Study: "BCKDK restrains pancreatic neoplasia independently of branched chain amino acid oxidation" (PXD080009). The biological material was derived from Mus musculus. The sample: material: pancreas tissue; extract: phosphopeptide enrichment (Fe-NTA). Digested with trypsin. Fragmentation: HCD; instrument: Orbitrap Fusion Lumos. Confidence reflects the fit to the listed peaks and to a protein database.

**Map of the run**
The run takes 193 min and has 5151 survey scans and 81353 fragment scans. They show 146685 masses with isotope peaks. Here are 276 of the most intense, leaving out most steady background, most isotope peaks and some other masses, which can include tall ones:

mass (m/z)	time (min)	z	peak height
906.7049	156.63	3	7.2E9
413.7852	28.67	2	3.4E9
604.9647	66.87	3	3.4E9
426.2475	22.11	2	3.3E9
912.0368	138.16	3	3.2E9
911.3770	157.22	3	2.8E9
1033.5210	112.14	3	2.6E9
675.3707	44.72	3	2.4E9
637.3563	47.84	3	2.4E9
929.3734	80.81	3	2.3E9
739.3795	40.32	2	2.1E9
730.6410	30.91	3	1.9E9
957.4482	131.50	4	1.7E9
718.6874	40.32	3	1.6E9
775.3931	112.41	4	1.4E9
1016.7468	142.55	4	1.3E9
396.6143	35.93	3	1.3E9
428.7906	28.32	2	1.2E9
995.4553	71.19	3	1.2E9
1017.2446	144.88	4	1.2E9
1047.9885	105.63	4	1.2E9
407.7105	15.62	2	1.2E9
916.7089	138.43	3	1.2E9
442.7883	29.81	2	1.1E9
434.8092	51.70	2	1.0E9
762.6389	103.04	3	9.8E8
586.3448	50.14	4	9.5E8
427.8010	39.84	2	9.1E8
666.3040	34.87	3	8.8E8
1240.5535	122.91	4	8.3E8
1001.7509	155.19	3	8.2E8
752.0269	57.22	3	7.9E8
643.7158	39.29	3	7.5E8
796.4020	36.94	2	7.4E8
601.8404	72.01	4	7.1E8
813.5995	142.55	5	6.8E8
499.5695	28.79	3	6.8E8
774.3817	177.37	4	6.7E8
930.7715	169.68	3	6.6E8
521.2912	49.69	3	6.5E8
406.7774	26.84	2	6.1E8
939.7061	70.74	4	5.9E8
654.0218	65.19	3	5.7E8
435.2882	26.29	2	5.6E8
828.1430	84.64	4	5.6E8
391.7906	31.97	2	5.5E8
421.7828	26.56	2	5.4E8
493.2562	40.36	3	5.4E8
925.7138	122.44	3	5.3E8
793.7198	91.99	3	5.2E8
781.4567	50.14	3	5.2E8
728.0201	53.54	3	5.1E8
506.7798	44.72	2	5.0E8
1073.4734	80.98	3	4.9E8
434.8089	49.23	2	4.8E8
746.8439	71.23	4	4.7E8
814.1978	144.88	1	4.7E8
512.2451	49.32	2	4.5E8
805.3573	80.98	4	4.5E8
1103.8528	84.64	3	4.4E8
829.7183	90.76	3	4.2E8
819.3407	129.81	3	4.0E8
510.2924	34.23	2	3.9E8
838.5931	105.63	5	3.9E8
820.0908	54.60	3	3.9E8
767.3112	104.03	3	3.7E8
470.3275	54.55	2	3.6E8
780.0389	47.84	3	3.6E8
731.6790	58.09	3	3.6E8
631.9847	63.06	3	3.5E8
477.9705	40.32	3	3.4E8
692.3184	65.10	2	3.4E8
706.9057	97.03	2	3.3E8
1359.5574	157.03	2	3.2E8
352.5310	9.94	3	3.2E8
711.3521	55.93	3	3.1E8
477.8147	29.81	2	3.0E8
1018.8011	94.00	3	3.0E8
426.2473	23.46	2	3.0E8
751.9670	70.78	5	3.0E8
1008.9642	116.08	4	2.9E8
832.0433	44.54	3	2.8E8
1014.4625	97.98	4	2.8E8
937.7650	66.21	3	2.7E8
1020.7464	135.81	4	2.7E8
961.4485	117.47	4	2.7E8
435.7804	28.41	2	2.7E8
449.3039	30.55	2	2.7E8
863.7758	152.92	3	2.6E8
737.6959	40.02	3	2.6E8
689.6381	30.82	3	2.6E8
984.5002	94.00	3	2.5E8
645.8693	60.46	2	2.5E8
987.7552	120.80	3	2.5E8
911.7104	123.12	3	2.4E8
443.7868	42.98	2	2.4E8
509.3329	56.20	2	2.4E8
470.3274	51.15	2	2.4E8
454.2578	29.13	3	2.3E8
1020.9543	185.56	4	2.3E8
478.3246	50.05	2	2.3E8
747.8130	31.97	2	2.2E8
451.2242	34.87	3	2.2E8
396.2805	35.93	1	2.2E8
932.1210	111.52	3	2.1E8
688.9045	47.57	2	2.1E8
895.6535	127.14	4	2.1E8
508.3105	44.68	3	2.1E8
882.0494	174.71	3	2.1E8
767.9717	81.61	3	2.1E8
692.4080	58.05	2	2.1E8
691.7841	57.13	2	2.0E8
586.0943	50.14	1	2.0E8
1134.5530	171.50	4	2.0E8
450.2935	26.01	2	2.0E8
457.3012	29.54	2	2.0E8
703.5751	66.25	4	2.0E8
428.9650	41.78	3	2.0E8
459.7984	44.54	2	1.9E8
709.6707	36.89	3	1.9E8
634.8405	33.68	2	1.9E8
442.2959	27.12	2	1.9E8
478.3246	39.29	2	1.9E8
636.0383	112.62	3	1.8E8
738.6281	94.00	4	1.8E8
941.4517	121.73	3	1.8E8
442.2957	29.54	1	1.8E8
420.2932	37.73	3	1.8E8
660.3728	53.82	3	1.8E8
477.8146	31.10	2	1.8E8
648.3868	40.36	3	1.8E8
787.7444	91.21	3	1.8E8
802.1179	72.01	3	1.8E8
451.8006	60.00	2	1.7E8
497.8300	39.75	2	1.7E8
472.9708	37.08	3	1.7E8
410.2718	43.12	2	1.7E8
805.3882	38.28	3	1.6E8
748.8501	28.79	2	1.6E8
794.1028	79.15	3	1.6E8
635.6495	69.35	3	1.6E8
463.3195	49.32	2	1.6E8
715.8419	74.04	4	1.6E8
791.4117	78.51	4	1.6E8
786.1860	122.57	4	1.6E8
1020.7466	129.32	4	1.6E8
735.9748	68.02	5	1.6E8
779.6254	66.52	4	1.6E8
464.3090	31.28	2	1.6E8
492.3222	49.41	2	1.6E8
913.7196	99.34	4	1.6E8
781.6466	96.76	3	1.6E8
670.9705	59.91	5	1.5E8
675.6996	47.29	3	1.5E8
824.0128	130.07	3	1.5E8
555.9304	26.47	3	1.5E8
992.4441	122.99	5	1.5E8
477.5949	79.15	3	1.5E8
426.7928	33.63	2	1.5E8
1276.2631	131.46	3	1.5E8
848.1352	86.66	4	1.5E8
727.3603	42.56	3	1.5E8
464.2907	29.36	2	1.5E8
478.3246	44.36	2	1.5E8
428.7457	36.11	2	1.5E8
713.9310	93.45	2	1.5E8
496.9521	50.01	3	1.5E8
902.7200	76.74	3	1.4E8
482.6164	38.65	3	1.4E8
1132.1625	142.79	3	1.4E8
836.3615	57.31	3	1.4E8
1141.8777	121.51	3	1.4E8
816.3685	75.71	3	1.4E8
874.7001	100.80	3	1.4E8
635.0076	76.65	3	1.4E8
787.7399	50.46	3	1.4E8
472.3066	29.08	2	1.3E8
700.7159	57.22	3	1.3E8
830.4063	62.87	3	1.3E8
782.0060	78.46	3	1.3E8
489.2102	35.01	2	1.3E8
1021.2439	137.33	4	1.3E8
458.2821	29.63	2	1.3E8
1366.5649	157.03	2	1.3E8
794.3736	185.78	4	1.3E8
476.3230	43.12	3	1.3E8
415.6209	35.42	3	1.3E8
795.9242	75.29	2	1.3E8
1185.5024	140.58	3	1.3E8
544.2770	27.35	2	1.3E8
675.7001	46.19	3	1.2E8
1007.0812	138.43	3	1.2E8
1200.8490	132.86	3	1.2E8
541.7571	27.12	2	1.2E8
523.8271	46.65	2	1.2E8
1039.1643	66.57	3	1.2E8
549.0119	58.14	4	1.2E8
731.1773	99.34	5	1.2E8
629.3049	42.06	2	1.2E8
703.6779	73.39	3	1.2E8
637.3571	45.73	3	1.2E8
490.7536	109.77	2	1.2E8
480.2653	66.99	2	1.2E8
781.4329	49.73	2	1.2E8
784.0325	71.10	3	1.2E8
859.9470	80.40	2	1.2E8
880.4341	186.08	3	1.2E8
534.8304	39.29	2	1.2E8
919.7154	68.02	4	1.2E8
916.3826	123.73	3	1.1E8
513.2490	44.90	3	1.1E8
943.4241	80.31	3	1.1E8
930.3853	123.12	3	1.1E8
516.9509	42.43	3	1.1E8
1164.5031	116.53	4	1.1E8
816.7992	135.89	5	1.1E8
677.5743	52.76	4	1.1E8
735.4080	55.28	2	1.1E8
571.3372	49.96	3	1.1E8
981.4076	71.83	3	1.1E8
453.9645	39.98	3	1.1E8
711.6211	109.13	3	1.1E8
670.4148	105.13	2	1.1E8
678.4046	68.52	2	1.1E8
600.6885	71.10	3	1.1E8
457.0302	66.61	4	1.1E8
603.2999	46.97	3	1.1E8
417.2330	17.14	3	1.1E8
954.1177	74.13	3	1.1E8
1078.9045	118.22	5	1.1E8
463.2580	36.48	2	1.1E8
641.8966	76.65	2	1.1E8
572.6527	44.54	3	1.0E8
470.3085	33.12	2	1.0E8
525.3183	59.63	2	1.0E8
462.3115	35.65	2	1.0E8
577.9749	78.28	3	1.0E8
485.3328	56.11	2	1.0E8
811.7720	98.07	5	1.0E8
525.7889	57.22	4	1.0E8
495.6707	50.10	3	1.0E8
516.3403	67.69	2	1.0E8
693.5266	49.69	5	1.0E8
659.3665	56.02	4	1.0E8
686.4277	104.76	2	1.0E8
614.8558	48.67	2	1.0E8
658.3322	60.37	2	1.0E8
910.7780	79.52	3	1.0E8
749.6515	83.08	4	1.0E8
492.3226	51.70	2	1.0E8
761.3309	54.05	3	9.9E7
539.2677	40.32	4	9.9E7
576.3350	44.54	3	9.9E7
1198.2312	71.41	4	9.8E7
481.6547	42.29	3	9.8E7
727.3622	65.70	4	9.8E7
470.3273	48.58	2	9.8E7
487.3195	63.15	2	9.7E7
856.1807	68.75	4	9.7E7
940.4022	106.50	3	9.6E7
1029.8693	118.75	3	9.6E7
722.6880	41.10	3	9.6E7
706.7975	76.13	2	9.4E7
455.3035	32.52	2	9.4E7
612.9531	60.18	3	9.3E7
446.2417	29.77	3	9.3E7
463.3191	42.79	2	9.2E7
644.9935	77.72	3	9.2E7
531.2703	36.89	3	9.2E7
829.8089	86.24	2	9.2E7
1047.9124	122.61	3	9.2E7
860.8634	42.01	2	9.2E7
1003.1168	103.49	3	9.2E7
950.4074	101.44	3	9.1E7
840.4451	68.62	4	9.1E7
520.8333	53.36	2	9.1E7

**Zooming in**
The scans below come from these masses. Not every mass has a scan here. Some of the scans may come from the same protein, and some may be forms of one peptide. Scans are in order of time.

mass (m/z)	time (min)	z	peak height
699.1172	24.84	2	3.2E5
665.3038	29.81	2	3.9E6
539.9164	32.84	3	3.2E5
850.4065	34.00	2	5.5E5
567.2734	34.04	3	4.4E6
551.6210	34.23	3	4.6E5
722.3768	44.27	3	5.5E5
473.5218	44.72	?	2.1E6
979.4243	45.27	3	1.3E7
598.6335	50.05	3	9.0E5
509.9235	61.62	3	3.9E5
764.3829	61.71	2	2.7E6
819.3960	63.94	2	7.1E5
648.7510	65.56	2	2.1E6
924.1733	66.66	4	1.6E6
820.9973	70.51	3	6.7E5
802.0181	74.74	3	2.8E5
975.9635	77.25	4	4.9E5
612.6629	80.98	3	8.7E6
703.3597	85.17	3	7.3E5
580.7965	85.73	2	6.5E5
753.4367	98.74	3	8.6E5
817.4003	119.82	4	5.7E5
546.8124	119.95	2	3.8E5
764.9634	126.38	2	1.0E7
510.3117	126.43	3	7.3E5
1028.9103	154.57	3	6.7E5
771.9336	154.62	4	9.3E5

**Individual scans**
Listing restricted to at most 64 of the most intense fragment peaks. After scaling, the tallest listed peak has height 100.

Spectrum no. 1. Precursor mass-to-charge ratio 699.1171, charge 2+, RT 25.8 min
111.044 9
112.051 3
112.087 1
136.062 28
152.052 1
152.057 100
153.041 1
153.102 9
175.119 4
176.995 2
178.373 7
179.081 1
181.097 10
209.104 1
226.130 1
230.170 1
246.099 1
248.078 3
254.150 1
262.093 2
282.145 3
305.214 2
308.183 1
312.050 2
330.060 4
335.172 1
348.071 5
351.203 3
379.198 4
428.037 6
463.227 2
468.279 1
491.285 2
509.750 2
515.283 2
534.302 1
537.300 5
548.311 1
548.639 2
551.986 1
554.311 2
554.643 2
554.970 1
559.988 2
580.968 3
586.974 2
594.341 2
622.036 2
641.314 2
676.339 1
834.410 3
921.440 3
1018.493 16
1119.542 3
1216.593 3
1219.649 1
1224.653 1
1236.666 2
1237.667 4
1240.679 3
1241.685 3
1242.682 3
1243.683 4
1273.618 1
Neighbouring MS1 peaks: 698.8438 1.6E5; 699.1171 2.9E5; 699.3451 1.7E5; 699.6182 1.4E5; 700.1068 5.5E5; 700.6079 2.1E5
Marked peaks: no assignments
Candidates, best first: no peptide assigned

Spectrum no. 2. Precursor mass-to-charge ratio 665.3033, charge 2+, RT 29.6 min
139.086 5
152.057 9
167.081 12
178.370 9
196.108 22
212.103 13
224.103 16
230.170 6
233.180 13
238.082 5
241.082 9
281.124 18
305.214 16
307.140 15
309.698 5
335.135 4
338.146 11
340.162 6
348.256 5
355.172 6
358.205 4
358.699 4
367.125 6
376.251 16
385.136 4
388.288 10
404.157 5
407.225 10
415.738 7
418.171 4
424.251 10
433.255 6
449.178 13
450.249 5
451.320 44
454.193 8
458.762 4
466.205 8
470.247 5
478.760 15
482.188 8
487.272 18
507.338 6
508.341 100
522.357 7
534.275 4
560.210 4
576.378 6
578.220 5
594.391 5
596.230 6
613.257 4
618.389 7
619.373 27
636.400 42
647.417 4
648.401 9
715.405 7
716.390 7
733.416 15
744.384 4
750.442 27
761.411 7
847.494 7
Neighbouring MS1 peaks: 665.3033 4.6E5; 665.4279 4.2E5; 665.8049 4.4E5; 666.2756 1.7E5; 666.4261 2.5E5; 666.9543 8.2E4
Marked peaks: no assignments
Candidates, best first: no confident match

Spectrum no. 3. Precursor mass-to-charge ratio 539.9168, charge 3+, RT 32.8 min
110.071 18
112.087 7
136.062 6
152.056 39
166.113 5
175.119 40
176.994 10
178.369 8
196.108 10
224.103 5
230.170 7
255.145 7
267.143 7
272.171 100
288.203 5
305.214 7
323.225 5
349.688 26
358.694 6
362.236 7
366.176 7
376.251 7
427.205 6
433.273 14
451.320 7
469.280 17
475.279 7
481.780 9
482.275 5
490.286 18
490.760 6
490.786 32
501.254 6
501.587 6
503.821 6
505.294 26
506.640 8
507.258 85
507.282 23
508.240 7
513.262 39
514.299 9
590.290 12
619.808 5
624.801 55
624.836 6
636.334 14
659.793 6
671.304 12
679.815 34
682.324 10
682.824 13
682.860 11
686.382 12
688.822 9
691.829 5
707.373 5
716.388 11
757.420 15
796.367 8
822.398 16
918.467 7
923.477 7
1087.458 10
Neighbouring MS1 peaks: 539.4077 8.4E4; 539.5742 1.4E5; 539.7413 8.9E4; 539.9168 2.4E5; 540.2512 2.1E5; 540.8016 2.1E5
Marked peaks:
175.119,y1
272.171,y2
376.251,b1
505.294,b2
636.334,b3
707.373,b4
822.398,b5
590.290,b8 2+
255.145,y2-NH3
349.688,y6-H3PO4 2+
508.240,y9-H3PO4 2+
624.801,b9-H3PO4 2+
507.258,precursor-H3PO4 3+
112.087,immonium R-NH3
305.214,tag ion
Candidates, best first:
1. (+304.21)-AEMADSNRS(+79.97)PR	0.98

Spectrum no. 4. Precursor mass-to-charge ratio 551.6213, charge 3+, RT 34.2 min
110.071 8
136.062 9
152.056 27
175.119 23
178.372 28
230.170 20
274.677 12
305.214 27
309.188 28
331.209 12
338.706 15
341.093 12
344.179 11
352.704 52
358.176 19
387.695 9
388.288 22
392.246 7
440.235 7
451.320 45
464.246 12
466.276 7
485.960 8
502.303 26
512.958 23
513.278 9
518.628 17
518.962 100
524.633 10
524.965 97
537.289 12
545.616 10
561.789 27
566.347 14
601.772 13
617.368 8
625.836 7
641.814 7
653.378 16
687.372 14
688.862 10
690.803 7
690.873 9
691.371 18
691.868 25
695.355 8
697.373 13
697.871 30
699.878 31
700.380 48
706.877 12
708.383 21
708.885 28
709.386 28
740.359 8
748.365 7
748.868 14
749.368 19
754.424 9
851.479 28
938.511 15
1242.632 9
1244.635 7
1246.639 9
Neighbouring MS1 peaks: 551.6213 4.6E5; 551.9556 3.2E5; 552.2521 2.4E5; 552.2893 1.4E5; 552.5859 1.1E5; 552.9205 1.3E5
Marked peaks:
451.320,y1
566.347,y2
653.378,y3
754.424,y4
851.479,y5
938.511,y6
392.246,b1
274.677,b2 2+
358.176,b3 2+
601.772,b8 2+
617.368,b3-H3PO4
309.188,b3-H3PO4 2+
352.704,b4-H3PO4 2+
518.962,precursor-H3PO4 3+
545.616,precursor-H2O 3+
305.214,tag ion
Candidates, best first:
1. (+304.21)-SRS(+79.97)SPTSDK(+304.21)	0.95

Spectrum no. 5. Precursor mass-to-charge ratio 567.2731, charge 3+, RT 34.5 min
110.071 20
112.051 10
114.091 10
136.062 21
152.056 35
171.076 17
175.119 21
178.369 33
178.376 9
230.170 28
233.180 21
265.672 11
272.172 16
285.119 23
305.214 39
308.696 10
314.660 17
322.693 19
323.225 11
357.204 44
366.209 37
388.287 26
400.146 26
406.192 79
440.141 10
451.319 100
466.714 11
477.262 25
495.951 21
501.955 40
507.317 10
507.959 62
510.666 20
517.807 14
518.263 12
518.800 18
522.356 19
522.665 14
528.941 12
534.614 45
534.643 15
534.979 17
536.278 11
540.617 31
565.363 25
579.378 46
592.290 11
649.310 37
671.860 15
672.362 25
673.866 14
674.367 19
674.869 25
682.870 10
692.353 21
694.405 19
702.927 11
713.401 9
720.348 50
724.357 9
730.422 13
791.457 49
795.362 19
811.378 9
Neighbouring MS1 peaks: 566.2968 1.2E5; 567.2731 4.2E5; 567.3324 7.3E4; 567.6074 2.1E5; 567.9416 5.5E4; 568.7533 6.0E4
Marked peaks:
451.319,y1
565.363,y2
694.405,y3
791.457,y4
314.660,b2 2+
265.672,b2-H3PO4 2+
322.693,b3-H3PO4 2+
811.378,b4-H3PO4
406.192,b4-H3PO4 2+
534.614,precursor-H3PO4 3+
305.214,tag ion
Candidates, best first:
1. (+304.21)-RS(+79.97)NS(+79.97)PENK(+304.21)	0.99

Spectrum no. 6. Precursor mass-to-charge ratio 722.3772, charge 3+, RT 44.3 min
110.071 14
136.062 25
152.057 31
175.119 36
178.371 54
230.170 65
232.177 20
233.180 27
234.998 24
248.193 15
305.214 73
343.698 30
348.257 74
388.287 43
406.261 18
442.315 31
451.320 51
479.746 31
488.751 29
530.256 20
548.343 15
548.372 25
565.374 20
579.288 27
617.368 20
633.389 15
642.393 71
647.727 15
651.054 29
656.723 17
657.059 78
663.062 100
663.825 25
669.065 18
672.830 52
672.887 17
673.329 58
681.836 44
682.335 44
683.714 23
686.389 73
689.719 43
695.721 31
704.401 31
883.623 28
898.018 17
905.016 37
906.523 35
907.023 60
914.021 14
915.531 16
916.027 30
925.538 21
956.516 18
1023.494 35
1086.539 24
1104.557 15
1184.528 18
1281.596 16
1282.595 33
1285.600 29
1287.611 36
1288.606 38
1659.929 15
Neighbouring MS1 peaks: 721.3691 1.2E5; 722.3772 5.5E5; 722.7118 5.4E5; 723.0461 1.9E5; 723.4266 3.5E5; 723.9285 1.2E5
Marked peaks:
451.320,y1
883.623,y2
442.315,y2 2+
548.343,b2
633.389,y6-H3PO4 2+
617.368,b3-H3PO4
704.401,b4-H3PO4
1184.528,b8-H3PO4
689.719,precursor-H3PO4 3+
305.214,tag ion
Candidates, best first:
1. (+304.21)-SRS(+79.97)SPTS(+79.97)DK(+304.21)K(+304.21)	0.35
2. (+304.21)-SRSS(+79.97)PTS(+79.97)DK(+304.21)K(+304.21)	0.20
3. (+304.21)-SRS(+79.97)SPT(+79.97)SDK(+304.21)K(+304.21)	0.15
4. (+304.21)-SRSS(+79.97)PT(+79.97)SDK(+304.21)K(+304.21)	0.10
The peaks do not settle the modification site.

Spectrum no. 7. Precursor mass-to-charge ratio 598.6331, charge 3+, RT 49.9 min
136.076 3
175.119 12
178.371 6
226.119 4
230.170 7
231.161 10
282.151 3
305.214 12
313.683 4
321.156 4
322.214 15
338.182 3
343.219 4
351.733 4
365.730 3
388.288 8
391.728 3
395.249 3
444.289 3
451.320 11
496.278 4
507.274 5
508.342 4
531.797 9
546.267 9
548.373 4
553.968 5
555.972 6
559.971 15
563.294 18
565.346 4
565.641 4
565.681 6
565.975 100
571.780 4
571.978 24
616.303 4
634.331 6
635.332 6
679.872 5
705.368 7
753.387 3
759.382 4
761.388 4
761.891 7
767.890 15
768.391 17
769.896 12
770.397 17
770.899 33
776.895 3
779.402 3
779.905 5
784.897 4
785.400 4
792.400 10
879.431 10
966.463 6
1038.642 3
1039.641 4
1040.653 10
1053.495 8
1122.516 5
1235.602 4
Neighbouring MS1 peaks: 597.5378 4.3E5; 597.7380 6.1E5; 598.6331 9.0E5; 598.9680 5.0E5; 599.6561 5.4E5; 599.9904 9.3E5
Marked peaks:
175.119,y1
338.182,y2
563.294,y4
282.151,y4 2+
634.331,y5
705.368,y6
792.400,y7
879.431,y8
966.463,y9
1053.495,y10
231.161,b1 2+
616.303,b9 2+
321.156,y2-NH3
546.267,y4-NH3
1122.516,y11-H3PO4
1235.602,y12-H3PO4
322.214,b3-H3PO4 2+
365.730,b4-H3PO4 2+
496.278,b7-H3PO4 2+
531.797,b8-H3PO4 2+
571.780,b8-H2O 2+
679.872,b11-H3PO4 2+
565.975,precursor-H3PO4 3+
226.119,int(PQ)
136.076,immonium Y
305.214,tag ion
Candidates, best first:
1. (+304.21)-RLS(+79.97)SSSSAAPQYR	0.98

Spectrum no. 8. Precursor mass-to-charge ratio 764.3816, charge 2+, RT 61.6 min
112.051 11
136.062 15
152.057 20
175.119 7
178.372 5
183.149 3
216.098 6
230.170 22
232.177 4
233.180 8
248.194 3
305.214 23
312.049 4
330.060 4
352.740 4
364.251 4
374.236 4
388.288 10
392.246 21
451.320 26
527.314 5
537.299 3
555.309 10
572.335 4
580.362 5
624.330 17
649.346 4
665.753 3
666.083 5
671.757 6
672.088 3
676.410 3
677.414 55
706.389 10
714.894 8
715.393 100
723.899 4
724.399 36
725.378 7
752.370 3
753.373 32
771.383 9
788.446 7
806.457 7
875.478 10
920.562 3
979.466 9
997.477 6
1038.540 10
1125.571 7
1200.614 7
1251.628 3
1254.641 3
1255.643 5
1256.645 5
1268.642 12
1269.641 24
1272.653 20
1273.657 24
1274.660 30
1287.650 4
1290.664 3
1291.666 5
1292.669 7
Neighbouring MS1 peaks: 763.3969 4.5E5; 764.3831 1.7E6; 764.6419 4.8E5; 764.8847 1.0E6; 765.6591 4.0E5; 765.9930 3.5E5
Marked peaks:
451.320,y1
580.362,y2
677.414,y3
806.457,y4
392.246,b1
555.309,b2
788.446,y4-H2O
875.478,y5-H3PO4
1038.540,y6-H3PO4
537.299,b2-H2O
624.330,b3-H3PO4
753.373,b4-H3PO4
979.466,b6-H3PO4
364.251,a1
527.314,a2
715.393,precursor-H3PO4 2+
305.214,tag ion
Candidates, best first:
1. (+304.21)-SYS(+79.97)EPEK(+304.21)	0.99

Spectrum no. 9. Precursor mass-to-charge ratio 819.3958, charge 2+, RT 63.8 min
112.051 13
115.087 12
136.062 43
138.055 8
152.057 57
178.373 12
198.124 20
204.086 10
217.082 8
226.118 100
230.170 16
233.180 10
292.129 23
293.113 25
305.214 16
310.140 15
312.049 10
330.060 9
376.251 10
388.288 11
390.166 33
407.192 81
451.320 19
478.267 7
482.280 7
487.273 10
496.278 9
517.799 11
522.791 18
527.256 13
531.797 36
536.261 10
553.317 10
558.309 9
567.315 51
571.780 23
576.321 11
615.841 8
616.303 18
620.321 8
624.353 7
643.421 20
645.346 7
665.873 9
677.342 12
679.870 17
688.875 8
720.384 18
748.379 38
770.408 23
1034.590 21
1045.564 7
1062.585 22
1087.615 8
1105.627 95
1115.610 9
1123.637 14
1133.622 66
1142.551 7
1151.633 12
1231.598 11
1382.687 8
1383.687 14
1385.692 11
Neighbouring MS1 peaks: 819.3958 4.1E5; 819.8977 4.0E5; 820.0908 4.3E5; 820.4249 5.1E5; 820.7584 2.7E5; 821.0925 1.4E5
Marked peaks:
310.140,y2
407.192,y3
1231.598,b9
616.303,b9 2+
292.129,y2-H2O
293.113,y2-NH3
390.166,y3-NH3
643.421,b3-H2O
496.278,b7-H3PO4 2+
536.261,b7-H2O 2+
1062.585,b8-H3PO4
1142.551,b8-H2O
531.797,b8-H3PO4 2+
571.780,b8-H2O 2+
1133.622,b9-H3PO4
567.315,b9-H3PO4 2+
615.841,b10-H3PO4 2+
679.870,b11-H3PO4 2+
770.408,precursor-H3PO4 2+
305.214,tag ion
Candidates, best first:
1. (+304.21)-RLSSSS(+79.97)SAAPQY	0.35
2. (+304.21)-RLSSSSS(+79.97)AAPQY	0.35
3. (+304.21)-RLSSS(+79.97)SSAAPQY	0.15
The peaks do not settle the modification site.

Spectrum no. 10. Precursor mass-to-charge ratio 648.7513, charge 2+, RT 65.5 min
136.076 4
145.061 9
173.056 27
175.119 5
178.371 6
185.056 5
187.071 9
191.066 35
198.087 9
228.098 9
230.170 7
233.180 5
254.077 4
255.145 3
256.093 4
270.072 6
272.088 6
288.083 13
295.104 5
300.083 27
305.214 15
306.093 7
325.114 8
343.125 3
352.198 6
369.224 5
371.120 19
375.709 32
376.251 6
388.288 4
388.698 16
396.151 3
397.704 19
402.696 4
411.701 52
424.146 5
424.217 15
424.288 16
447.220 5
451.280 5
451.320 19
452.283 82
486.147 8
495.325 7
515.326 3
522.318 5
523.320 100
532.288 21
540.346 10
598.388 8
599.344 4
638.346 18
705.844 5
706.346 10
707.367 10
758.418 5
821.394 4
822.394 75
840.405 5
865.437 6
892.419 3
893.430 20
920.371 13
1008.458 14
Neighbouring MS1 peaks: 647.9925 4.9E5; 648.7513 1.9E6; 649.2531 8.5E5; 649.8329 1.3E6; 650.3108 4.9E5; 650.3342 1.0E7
Marked peaks:
191.066,y2
306.093,y3
452.283,b1
523.320,b2
638.346,b3
920.371,b5
173.056,y2-H2O
288.083,y3-H2O
707.367,b4-H3PO4
822.394,b5-H3PO4
893.430,b6-H3PO4
1008.458,b7-H3PO4
424.288,a1
495.325,a2
187.071,int(AD)
305.214,tag ion
Candidates, best first:
1. (+304.21)-FADS(+79.97)DADGD	0.99

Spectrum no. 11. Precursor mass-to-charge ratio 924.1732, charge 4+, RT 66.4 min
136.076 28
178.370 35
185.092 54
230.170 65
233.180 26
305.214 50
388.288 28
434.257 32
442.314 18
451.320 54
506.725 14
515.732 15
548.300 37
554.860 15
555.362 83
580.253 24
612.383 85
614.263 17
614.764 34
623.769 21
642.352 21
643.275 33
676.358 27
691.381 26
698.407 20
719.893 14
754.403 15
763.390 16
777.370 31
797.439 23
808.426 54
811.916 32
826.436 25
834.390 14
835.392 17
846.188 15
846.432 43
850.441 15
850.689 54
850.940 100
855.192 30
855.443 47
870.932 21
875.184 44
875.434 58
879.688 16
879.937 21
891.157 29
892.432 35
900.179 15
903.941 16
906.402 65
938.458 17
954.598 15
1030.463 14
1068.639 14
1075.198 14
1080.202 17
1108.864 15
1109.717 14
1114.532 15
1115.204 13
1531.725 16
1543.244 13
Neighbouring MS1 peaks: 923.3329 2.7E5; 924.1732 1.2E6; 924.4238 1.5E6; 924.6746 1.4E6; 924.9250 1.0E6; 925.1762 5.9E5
Marked peaks:
451.320,y1
442.314,y2 2+
1109.717,y4
555.362,y4 2+
612.383,y5 2+
698.407,y7 2+
846.432,y9 2+
903.941,y10 2+
434.257,b1
548.300,b2
676.358,b3
763.390,b4
892.432,b5
691.381,b7 2+
719.893,b8 2+
797.439,y9-H3PO4 2+
938.458,y11-H3PO4 2+
754.403,b9-H3PO4 2+
811.916,b10-H3PO4 2+
305.214,tag ion
Candidates, best first:
1. (+304.21)-ENQSEGK(+304.21)GS(+79.97)DS(+79.97)DS(+79.97)EGDNPEK(+304.21)K(+304.21)	0.98

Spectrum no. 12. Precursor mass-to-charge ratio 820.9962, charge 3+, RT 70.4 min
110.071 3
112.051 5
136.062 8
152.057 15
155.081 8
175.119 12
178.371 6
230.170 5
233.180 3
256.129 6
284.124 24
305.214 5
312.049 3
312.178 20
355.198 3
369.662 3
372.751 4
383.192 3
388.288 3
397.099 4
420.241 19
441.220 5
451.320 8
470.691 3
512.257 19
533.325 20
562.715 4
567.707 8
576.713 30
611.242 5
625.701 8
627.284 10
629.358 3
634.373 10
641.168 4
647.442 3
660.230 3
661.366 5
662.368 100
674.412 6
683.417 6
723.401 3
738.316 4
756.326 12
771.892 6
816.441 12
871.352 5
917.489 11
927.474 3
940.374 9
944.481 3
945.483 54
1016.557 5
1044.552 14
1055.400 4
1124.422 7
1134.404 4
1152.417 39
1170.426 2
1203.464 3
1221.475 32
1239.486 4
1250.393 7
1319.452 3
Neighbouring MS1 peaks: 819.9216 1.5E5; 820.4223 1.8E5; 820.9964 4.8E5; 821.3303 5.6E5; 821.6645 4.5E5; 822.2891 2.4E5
Marked peaks:
175.119,y1
312.178,y2
441.220,y3
512.257,y4
627.284,y5
756.326,y6
871.352,y7
420.241,b1
533.325,b2
662.368,b3
816.441,b5
945.483,b6
1044.552,b7
738.316,y6-H2O
369.662,y6-H2O 2+
940.374,y8-H3PO4
470.691,y8-H3PO4 2+
1055.400,y9-H3PO4
1319.452,y11-H3PO4
660.230,y11-H3PO4 2+
927.474,b6-H2O
634.373,a3
917.489,a6
1016.557,a7
155.081,int(PG)
284.124,int(EPG)
383.192,int(PGEV)
110.071,immonium H
305.214,tag ion
Candidates, best first:
1. (+304.21)-DLEPGEVPS(+79.97)DS(+79.97)DEDAEHR	0.99

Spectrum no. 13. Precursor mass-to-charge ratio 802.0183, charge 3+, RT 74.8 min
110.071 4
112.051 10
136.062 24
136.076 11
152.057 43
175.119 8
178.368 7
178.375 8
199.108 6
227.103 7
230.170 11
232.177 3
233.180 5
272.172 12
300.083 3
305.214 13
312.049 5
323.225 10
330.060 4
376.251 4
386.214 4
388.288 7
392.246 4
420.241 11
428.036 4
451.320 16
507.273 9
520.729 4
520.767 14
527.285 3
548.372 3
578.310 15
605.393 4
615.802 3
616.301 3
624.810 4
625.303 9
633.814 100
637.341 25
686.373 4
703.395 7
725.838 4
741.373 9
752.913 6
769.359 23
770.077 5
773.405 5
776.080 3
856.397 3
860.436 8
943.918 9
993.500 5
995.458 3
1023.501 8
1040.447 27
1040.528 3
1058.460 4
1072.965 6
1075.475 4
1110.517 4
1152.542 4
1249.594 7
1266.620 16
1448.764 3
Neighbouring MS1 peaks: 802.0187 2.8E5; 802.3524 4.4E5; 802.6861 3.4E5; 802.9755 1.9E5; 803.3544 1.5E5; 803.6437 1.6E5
Marked peaks:
175.119,y1
272.172,y2
703.395,y5
1040.528,y8
520.767,y8 2+
1266.620,y10
633.814,y10 2+
420.241,b1
507.273,b2
578.310,b3
741.373,b4
856.397,b5
686.373,y5-NH3
773.405,y6-NH3
860.436,y7-NH3
1023.501,y8-NH3
1152.542,y9-NH3
1249.594,y10-NH3
624.810,y10-H2O 2+
625.303,y10-NH3 2+
725.838,y12-H3PO4 2+
943.918,y16-H3PO4 2+
1040.447,b7-H3PO4
392.246,a1
769.359,precursor-H3PO4 3+
199.108,int(PE-CO)
227.103,int(PE)
136.076,immonium Y
305.214,tag ion
Candidates, best first:
1. (+304.21)-DSAYDS(+79.97)DPEYSSFQRPR	0.99

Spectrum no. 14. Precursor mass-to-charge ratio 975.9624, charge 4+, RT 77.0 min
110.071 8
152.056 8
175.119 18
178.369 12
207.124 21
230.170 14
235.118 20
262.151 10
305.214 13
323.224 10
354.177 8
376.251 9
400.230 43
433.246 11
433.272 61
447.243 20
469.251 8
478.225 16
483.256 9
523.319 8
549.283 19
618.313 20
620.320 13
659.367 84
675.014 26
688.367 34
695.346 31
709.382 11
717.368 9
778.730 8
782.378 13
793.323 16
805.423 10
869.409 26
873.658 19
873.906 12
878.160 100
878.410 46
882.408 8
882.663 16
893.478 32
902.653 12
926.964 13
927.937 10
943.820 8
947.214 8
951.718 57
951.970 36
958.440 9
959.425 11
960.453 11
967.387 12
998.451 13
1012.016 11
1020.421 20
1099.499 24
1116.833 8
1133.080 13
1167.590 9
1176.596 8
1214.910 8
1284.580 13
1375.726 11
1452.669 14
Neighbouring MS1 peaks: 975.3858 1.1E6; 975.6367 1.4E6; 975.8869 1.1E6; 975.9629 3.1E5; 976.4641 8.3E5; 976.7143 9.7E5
Marked peaks:
175.119,y1
262.151,y2
478.225,y4
549.283,b2
620.320,b3
717.368,b4
1020.421,y10-H3PO4
305.214,tag ion
Candidates, best first:
1. (+304.21)-EDAPPEDK(+304.21)ESESEAK(+304.21)LDGETAS(+79.97)DSESR	0.50
2. (+304.21)-EDAPPEDK(+304.21)ESESEAK(+304.21)LDGET(+79.97)ASDSESR	0.30
The peaks do not settle the modification site.

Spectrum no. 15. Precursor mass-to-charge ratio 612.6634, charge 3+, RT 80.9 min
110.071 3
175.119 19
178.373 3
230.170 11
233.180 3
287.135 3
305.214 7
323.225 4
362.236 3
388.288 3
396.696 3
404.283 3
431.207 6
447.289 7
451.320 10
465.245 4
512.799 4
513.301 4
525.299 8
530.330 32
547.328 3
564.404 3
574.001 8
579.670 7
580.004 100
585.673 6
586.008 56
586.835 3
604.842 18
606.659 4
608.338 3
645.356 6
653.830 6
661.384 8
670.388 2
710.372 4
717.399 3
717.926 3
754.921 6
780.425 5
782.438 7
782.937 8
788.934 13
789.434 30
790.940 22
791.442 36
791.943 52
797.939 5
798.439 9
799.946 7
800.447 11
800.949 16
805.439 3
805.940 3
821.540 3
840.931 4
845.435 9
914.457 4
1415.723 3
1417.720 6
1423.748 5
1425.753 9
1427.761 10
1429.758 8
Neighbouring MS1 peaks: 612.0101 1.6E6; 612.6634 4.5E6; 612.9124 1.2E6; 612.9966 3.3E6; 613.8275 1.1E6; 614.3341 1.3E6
Marked peaks:
175.119,y1
530.330,y4
645.356,y5
845.435,y7
653.830,b6 2+
710.372,b7 2+
287.135,y2-NH3
513.301,y4-NH3
914.457,y8-H3PO4
447.289,b3-H3PO4 2+
547.328,b5-H3PO4 2+
604.842,b6-H3PO4 2+
661.384,b7-H3PO4 2+
717.926,b8-H3PO4 2+
580.004,precursor-H3PO4 3+
606.659,precursor-H2O 3+
305.214,tag ion
Candidates, best first:
1. (+304.21)-SK(+304.21)S(+79.97)AEDLLER	0.80
2. (+304.21)-S(+79.97)K(+304.21)SAEDLLER	0.15
The peaks do not settle the modification site.

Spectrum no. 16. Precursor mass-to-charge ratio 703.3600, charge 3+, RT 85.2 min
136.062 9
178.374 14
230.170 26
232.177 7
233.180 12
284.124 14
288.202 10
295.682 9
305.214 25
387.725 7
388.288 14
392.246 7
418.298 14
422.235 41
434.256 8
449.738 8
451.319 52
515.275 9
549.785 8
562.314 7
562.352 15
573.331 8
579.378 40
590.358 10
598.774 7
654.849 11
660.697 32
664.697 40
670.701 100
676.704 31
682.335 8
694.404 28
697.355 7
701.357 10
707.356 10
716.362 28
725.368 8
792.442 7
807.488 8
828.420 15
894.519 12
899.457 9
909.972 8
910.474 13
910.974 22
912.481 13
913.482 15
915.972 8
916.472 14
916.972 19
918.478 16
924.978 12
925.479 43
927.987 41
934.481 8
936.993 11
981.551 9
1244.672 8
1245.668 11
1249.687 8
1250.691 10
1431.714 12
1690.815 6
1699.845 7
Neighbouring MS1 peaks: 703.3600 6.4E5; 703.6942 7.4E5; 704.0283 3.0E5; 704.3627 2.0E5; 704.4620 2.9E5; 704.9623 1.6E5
Marked peaks:
451.319,y1
579.378,y2
694.404,y3
807.488,y4
894.519,y5
981.551,y6
434.256,b1
590.358,b2
295.682,b2 2+
387.725,b4 2+
562.352,y2-NH3
573.331,b2-NH3
422.235,b5-H3PO4 2+
515.275,b6-H3PO4 2+
598.774,b7-H2O 2+
1431.714,b10-H3PO4
716.362,b10-H3PO4 2+
670.701,precursor-H3PO4 3+
697.355,precursor-H2O 3+
305.214,tag ion
Candidates, best first:
1. (+304.21)-ERPSS(+79.97)WSSLDQK(+304.21)	0.90
2. (+304.21)-ERPS(+79.97)SWSSLDQK(+304.21)	0.05
The peaks do not settle the modification site.

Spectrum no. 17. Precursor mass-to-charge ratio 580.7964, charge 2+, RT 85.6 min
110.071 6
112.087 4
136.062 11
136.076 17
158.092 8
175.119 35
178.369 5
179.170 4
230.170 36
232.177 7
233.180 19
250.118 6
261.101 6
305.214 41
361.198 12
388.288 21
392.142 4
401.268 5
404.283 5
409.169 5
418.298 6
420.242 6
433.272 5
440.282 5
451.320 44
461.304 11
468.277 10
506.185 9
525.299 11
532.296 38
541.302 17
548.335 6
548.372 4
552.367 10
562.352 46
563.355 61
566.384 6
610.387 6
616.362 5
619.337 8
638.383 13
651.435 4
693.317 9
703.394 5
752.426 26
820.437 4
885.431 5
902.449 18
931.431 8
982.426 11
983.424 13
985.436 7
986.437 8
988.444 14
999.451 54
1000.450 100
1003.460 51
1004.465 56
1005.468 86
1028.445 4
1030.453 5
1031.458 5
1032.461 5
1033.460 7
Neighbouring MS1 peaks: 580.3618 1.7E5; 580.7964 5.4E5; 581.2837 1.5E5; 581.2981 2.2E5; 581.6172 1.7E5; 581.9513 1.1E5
Marked peaks:
175.119,y1
409.169,y3
693.317,y6
468.277,b1
525.299,b2
638.383,b3
752.426,b4
158.092,y1-NH3
261.101,y2-NH3
392.142,y3-NH3
506.185,y4-NH3
440.282,a1
610.387,a3
112.087,immonium R-NH3
136.076,immonium Y
305.214,tag ion
Candidates, best first:
1. (+304.21)-YGLNMCR	0.45

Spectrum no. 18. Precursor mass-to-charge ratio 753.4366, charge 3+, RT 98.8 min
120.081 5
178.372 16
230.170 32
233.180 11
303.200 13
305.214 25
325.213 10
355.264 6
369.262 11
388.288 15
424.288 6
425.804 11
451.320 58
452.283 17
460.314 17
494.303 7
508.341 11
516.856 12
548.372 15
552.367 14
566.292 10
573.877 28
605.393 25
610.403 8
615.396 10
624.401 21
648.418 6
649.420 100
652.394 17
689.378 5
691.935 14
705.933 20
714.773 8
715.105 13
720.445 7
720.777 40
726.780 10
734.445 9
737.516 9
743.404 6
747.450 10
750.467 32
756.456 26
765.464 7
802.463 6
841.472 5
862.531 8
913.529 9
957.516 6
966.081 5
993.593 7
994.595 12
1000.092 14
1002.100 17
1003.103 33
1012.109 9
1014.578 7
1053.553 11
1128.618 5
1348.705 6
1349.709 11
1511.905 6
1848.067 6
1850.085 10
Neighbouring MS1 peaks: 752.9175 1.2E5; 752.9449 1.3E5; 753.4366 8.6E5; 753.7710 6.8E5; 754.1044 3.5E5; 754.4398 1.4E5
Marked peaks:
451.320,y1
552.367,y2
649.420,y3
325.213,y3 2+
750.467,y4
913.529,y5
1014.578,y6
1128.618,y7
737.516,b1
369.262,b1 2+
425.804,b2 2+
460.314,b3-H3PO4 2+
516.856,b4-H3PO4 2+
573.877,b5-H3PO4 2+
624.401,b6-H3PO4 2+
705.933,b7-H3PO4 2+
1511.905,b8-H3PO4
756.456,b8-H3PO4 2+
720.777,precursor-H3PO4 3+
305.214,tag ion
Candidates, best first:
1. (+304.21)-K(+304.21)IS(+79.97)LNTYTPTK(+304.21)	0.99

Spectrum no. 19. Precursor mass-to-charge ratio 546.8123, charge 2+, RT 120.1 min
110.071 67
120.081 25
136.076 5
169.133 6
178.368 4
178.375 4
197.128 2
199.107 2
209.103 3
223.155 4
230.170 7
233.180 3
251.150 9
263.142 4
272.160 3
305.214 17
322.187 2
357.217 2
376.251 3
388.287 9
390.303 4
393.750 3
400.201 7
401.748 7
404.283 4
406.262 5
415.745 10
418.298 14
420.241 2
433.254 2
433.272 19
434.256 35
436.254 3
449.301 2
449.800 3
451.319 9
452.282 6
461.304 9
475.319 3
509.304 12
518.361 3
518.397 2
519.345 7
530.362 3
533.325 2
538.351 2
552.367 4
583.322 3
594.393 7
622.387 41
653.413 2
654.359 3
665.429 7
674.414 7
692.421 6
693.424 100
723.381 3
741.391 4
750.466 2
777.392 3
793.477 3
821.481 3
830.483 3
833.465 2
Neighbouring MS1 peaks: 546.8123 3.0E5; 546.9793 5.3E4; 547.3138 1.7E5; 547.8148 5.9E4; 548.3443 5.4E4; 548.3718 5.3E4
Marked peaks:
263.142,y2
400.201,y3
452.282,b1
509.304,b2
622.387,b3
693.424,b4
830.483,b5
415.745,b5 2+
594.393,a3
665.429,a4
209.103,int(AH)
223.155,int(HL-CO)
251.150,int(HL)
322.187,int(LAH)
110.071,immonium H
120.081,immonium F
305.214,tag ion
Candidates, best first:
1. (+304.21)-FGLAHLM	0.85

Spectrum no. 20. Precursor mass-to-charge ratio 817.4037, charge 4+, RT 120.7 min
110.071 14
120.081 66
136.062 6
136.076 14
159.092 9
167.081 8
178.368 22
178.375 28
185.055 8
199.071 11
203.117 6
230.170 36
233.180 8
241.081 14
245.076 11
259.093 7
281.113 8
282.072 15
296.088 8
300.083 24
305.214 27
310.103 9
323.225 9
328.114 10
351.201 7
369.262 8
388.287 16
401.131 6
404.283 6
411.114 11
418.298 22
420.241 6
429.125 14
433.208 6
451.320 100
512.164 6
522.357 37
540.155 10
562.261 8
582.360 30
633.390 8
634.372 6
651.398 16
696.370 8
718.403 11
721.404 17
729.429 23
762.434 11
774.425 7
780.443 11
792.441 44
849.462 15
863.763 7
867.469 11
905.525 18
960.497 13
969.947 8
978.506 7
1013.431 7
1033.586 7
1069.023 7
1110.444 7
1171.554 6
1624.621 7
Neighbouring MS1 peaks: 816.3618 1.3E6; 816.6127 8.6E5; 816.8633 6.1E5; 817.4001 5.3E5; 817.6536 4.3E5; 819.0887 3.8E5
Marked peaks:
451.320,y1
582.360,y2
729.429,y3
418.298,b1
634.372,b3
721.404,b4
792.441,b5
905.525,b6
1033.586,b7
774.425,b5-H2O
120.081,immonium F
136.076,immonium Y
305.214,tag ion
Candidates, best first:
1. (+304.21)-ISESALQPS(+79.97)PPPRGDYDDEVFMK(+304.21)	0.85
2. (+304.21)-ISESALQPSPPPRGDY(+79.97)DDEVFMK(+304.21)	0.05
The peaks do not settle the modification site.

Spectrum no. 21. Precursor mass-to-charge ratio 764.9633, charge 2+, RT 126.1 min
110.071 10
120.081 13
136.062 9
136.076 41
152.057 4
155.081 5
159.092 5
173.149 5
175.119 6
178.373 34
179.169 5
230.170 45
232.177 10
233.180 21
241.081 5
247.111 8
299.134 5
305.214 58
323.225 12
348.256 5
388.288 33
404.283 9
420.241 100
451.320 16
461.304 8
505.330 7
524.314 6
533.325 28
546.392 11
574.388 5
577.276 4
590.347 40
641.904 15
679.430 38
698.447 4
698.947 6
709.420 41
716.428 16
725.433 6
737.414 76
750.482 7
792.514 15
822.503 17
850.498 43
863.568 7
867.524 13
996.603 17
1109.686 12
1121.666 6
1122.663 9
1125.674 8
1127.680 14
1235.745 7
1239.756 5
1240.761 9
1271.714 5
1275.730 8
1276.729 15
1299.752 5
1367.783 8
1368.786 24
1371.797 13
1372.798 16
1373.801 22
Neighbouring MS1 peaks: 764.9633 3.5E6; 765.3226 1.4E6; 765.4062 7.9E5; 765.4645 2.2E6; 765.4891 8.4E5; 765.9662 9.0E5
Marked peaks:
679.430,y3
792.514,y4
996.603,y6
1109.686,y7
420.241,b1
533.325,b2
590.347,b3
737.414,b4
850.498,b5
641.904,b6 2+
698.447,b7 2+
505.330,a2
709.420,a4
822.503,a5
750.482,int(GFIK(+304.21))
120.081,immonium F
305.214,tag ion
698.947,b7 2+ 13C
Candidates, best first:
1. (+304.21)-DIGFIK(+304.21)LD	0.99

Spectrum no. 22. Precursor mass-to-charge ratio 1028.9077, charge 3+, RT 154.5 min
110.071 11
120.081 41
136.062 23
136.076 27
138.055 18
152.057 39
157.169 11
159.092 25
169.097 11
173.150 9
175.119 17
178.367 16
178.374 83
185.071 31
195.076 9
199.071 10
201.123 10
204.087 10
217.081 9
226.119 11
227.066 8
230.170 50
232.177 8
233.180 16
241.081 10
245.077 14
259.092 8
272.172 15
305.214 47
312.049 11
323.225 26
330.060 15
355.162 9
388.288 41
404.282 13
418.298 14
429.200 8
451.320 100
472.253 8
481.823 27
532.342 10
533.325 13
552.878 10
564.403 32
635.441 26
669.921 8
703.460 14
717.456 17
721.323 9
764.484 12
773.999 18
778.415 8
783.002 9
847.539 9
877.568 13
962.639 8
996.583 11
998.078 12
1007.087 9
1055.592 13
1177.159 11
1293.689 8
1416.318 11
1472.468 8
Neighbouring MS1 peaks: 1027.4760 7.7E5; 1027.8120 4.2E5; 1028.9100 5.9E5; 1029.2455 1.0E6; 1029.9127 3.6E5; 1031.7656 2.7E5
Marked peaks:
451.320,y1
564.403,y2
635.441,y3
764.484,y4
877.568,y5
1293.689,y9
962.639,b3-H3PO4
481.823,b3-H3PO4 2+
717.456,b8-H3PO4 2+
773.999,b9-H3PO4 2+
847.539,b10-H3PO4 2+
998.078,b13-H3PO4 2+
1055.592,b14-H3PO4 2+
429.200,int(DLEA)
120.081,immonium F
305.214,tag ion
Candidates, best first:
1. (+304.21)-RK(+304.21)S(+79.97)GITSLLFGEDDLEALK(+304.21)	0.85
2. (+304.21)-RK(+304.21)SGITS(+79.97)LLFGEDDLEALK(+304.21)	0.10
The peaks do not settle the modification site.

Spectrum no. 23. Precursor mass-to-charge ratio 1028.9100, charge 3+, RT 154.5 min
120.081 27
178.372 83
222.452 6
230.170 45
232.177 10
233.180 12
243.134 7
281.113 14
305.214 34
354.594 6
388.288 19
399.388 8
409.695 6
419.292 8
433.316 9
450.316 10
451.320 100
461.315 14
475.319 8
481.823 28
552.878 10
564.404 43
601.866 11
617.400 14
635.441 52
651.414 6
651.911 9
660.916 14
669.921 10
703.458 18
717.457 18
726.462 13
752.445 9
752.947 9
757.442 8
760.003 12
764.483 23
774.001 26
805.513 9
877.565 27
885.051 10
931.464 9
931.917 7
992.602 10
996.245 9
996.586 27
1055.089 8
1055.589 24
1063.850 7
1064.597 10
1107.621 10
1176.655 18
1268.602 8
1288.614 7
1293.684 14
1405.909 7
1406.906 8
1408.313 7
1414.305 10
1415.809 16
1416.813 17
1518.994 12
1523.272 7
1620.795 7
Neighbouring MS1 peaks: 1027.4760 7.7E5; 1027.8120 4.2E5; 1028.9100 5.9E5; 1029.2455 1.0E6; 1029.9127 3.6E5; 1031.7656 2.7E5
The same precursor as scan 22 and at about the same time. The peaks in common include scan 22's y1, y2, y3, y4, y5 and y9.
Marked peaks:
451.320,y1
564.404,y2
635.441,y3
764.483,y4
877.565,y5
992.602,y6
1107.621,y7
1293.684,y9
461.315,b1
481.823,b3-H3PO4 2+
617.400,b6-H3PO4 2+
660.916,b7-H3PO4 2+
717.457,b8-H3PO4 2+
757.442,b8-H2O 2+
774.001,b9-H3PO4 2+
1055.589,b14-H3PO4 2+
1176.655,b16-H3PO4 2+
433.316,a1
996.245,precursor-H3PO4 3+
243.134,int(LE)
120.081,immonium F
305.214,tag ion
996.586,precursor-H3PO4 3+ 13C
Candidates, best first:
1. (+304.21)-RK(+304.21)S(+79.97)GITSLLFGEDDLEALK(+304.21)	0.85
2. (+304.21)-RK(+304.21)SGIT(+79.97)SLLFGEDDLEALK(+304.21)	0.10
The peaks do not settle the modification site.

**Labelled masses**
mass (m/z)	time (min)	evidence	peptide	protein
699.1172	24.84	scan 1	unassigned	-
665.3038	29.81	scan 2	unassigned	-
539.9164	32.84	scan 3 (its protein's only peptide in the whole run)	(+304.21)-AEMADSNRS(+79.97)PR	Dnmt1 (rests on one peptide)
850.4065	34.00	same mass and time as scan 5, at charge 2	(+304.21)-RS(+79.97)NS(+79.97)PENK(+304.21)	Wac
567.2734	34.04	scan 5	(+304.21)-RS(+79.97)NS(+79.97)PENK(+304.21)	Wac
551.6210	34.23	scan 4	(+304.21)-SRS(+79.97)SPTSDK(+304.21)	Shroom3
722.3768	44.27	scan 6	(+304.21)-SRS(+79.97)SPTS(+79.97)DK(+304.21)K(+304.21) (only a guess)	Shroom3, if the peptide is right
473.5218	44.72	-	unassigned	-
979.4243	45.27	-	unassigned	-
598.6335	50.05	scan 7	(+304.21)-RLS(+79.97)SSSSAAPQYR	Shroom3
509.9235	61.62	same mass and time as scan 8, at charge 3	(+304.21)-SYS(+79.97)EPEK(+304.21)	Shroom3 (or a close relative)
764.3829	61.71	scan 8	(+304.21)-SYS(+79.97)EPEK(+304.21)	Shroom3 (or a close relative)
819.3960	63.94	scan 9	(+304.21)-RLSSSS(+79.97)SAAPQY (only a guess)	Shroom3, if the peptide is right
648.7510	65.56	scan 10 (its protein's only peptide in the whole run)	(+304.21)-FADS(+79.97)DADGD	Sema4d (rests on one peptide)
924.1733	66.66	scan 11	(+304.21)-ENQSEGK(+304.21)GS(+79.97)DS(+79.97)DS(+79.97)EGDNPEK(+304.21)K(+304.21)	Vps4a
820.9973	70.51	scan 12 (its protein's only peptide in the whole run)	(+304.21)-DLEPGEVPS(+79.97)DS(+79.97)DEDAEHR	Spen (rests on one peptide)
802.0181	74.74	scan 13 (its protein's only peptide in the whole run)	(+304.21)-DSAYDS(+79.97)DPEYSSFQRPR	Spata6 (rests on one peptide)
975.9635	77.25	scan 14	(+304.21)-EDAPPEDK(+304.21)ESESEAK(+304.21)LDGETAS(+79.97)DSESR (site uncertain)	Cds2
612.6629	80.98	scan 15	(+304.21)-SK(+304.21)S(+79.97)AEDLLER (site uncertain)	Shroom3
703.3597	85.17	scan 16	(+304.21)-ERPSS(+79.97)WSSLDQK(+304.21) (site uncertain)	Shroom3
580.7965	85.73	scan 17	(+304.21)-YGLNMCR (only a guess)	Rps29, if the peptide is right
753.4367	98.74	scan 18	(+304.21)-K(+304.21)IS(+79.97)LNTYTPTK(+304.21)	Ppip5k2
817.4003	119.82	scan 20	(+304.21)-ISESALQPS(+79.97)PPPRGDYDDEVFMK(+304.21) (site uncertain)	Shroom3
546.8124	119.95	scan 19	(+304.21)-FGLAHLM	Ufc1
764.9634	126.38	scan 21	(+304.21)-DIGFIK(+304.21)LD	Rps29
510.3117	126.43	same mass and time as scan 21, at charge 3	(+304.21)-DIGFIK(+304.21)LD	Rps29
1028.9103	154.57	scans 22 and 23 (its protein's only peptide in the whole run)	(+304.21)-RK(+304.21)S(+79.97)GITSLLFGEDDLEALK(+304.21) (site uncertain)	Sgsm3 (rests on one peptide)
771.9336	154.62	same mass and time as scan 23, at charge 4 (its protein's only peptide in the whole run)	(+304.21)-RK(+304.21)S(+79.97)GITSLLFGEDDLEALK(+304.21) (site uncertain)	Sgsm3 (rests on one peptide)

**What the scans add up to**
- Scans 4, 7, 8, 15, 16 and 20: 6 peptides of Protein Shroom3 (Shroom3, Q9QXN0). These scans cover residues 399-410, 753-765, 1012-1018, 1217-1226, 1238-1246 and 1476-1498 of its 1986 residues. 1 of the peptides could also come from a close relative. Scans 6 and 9 may belong here too.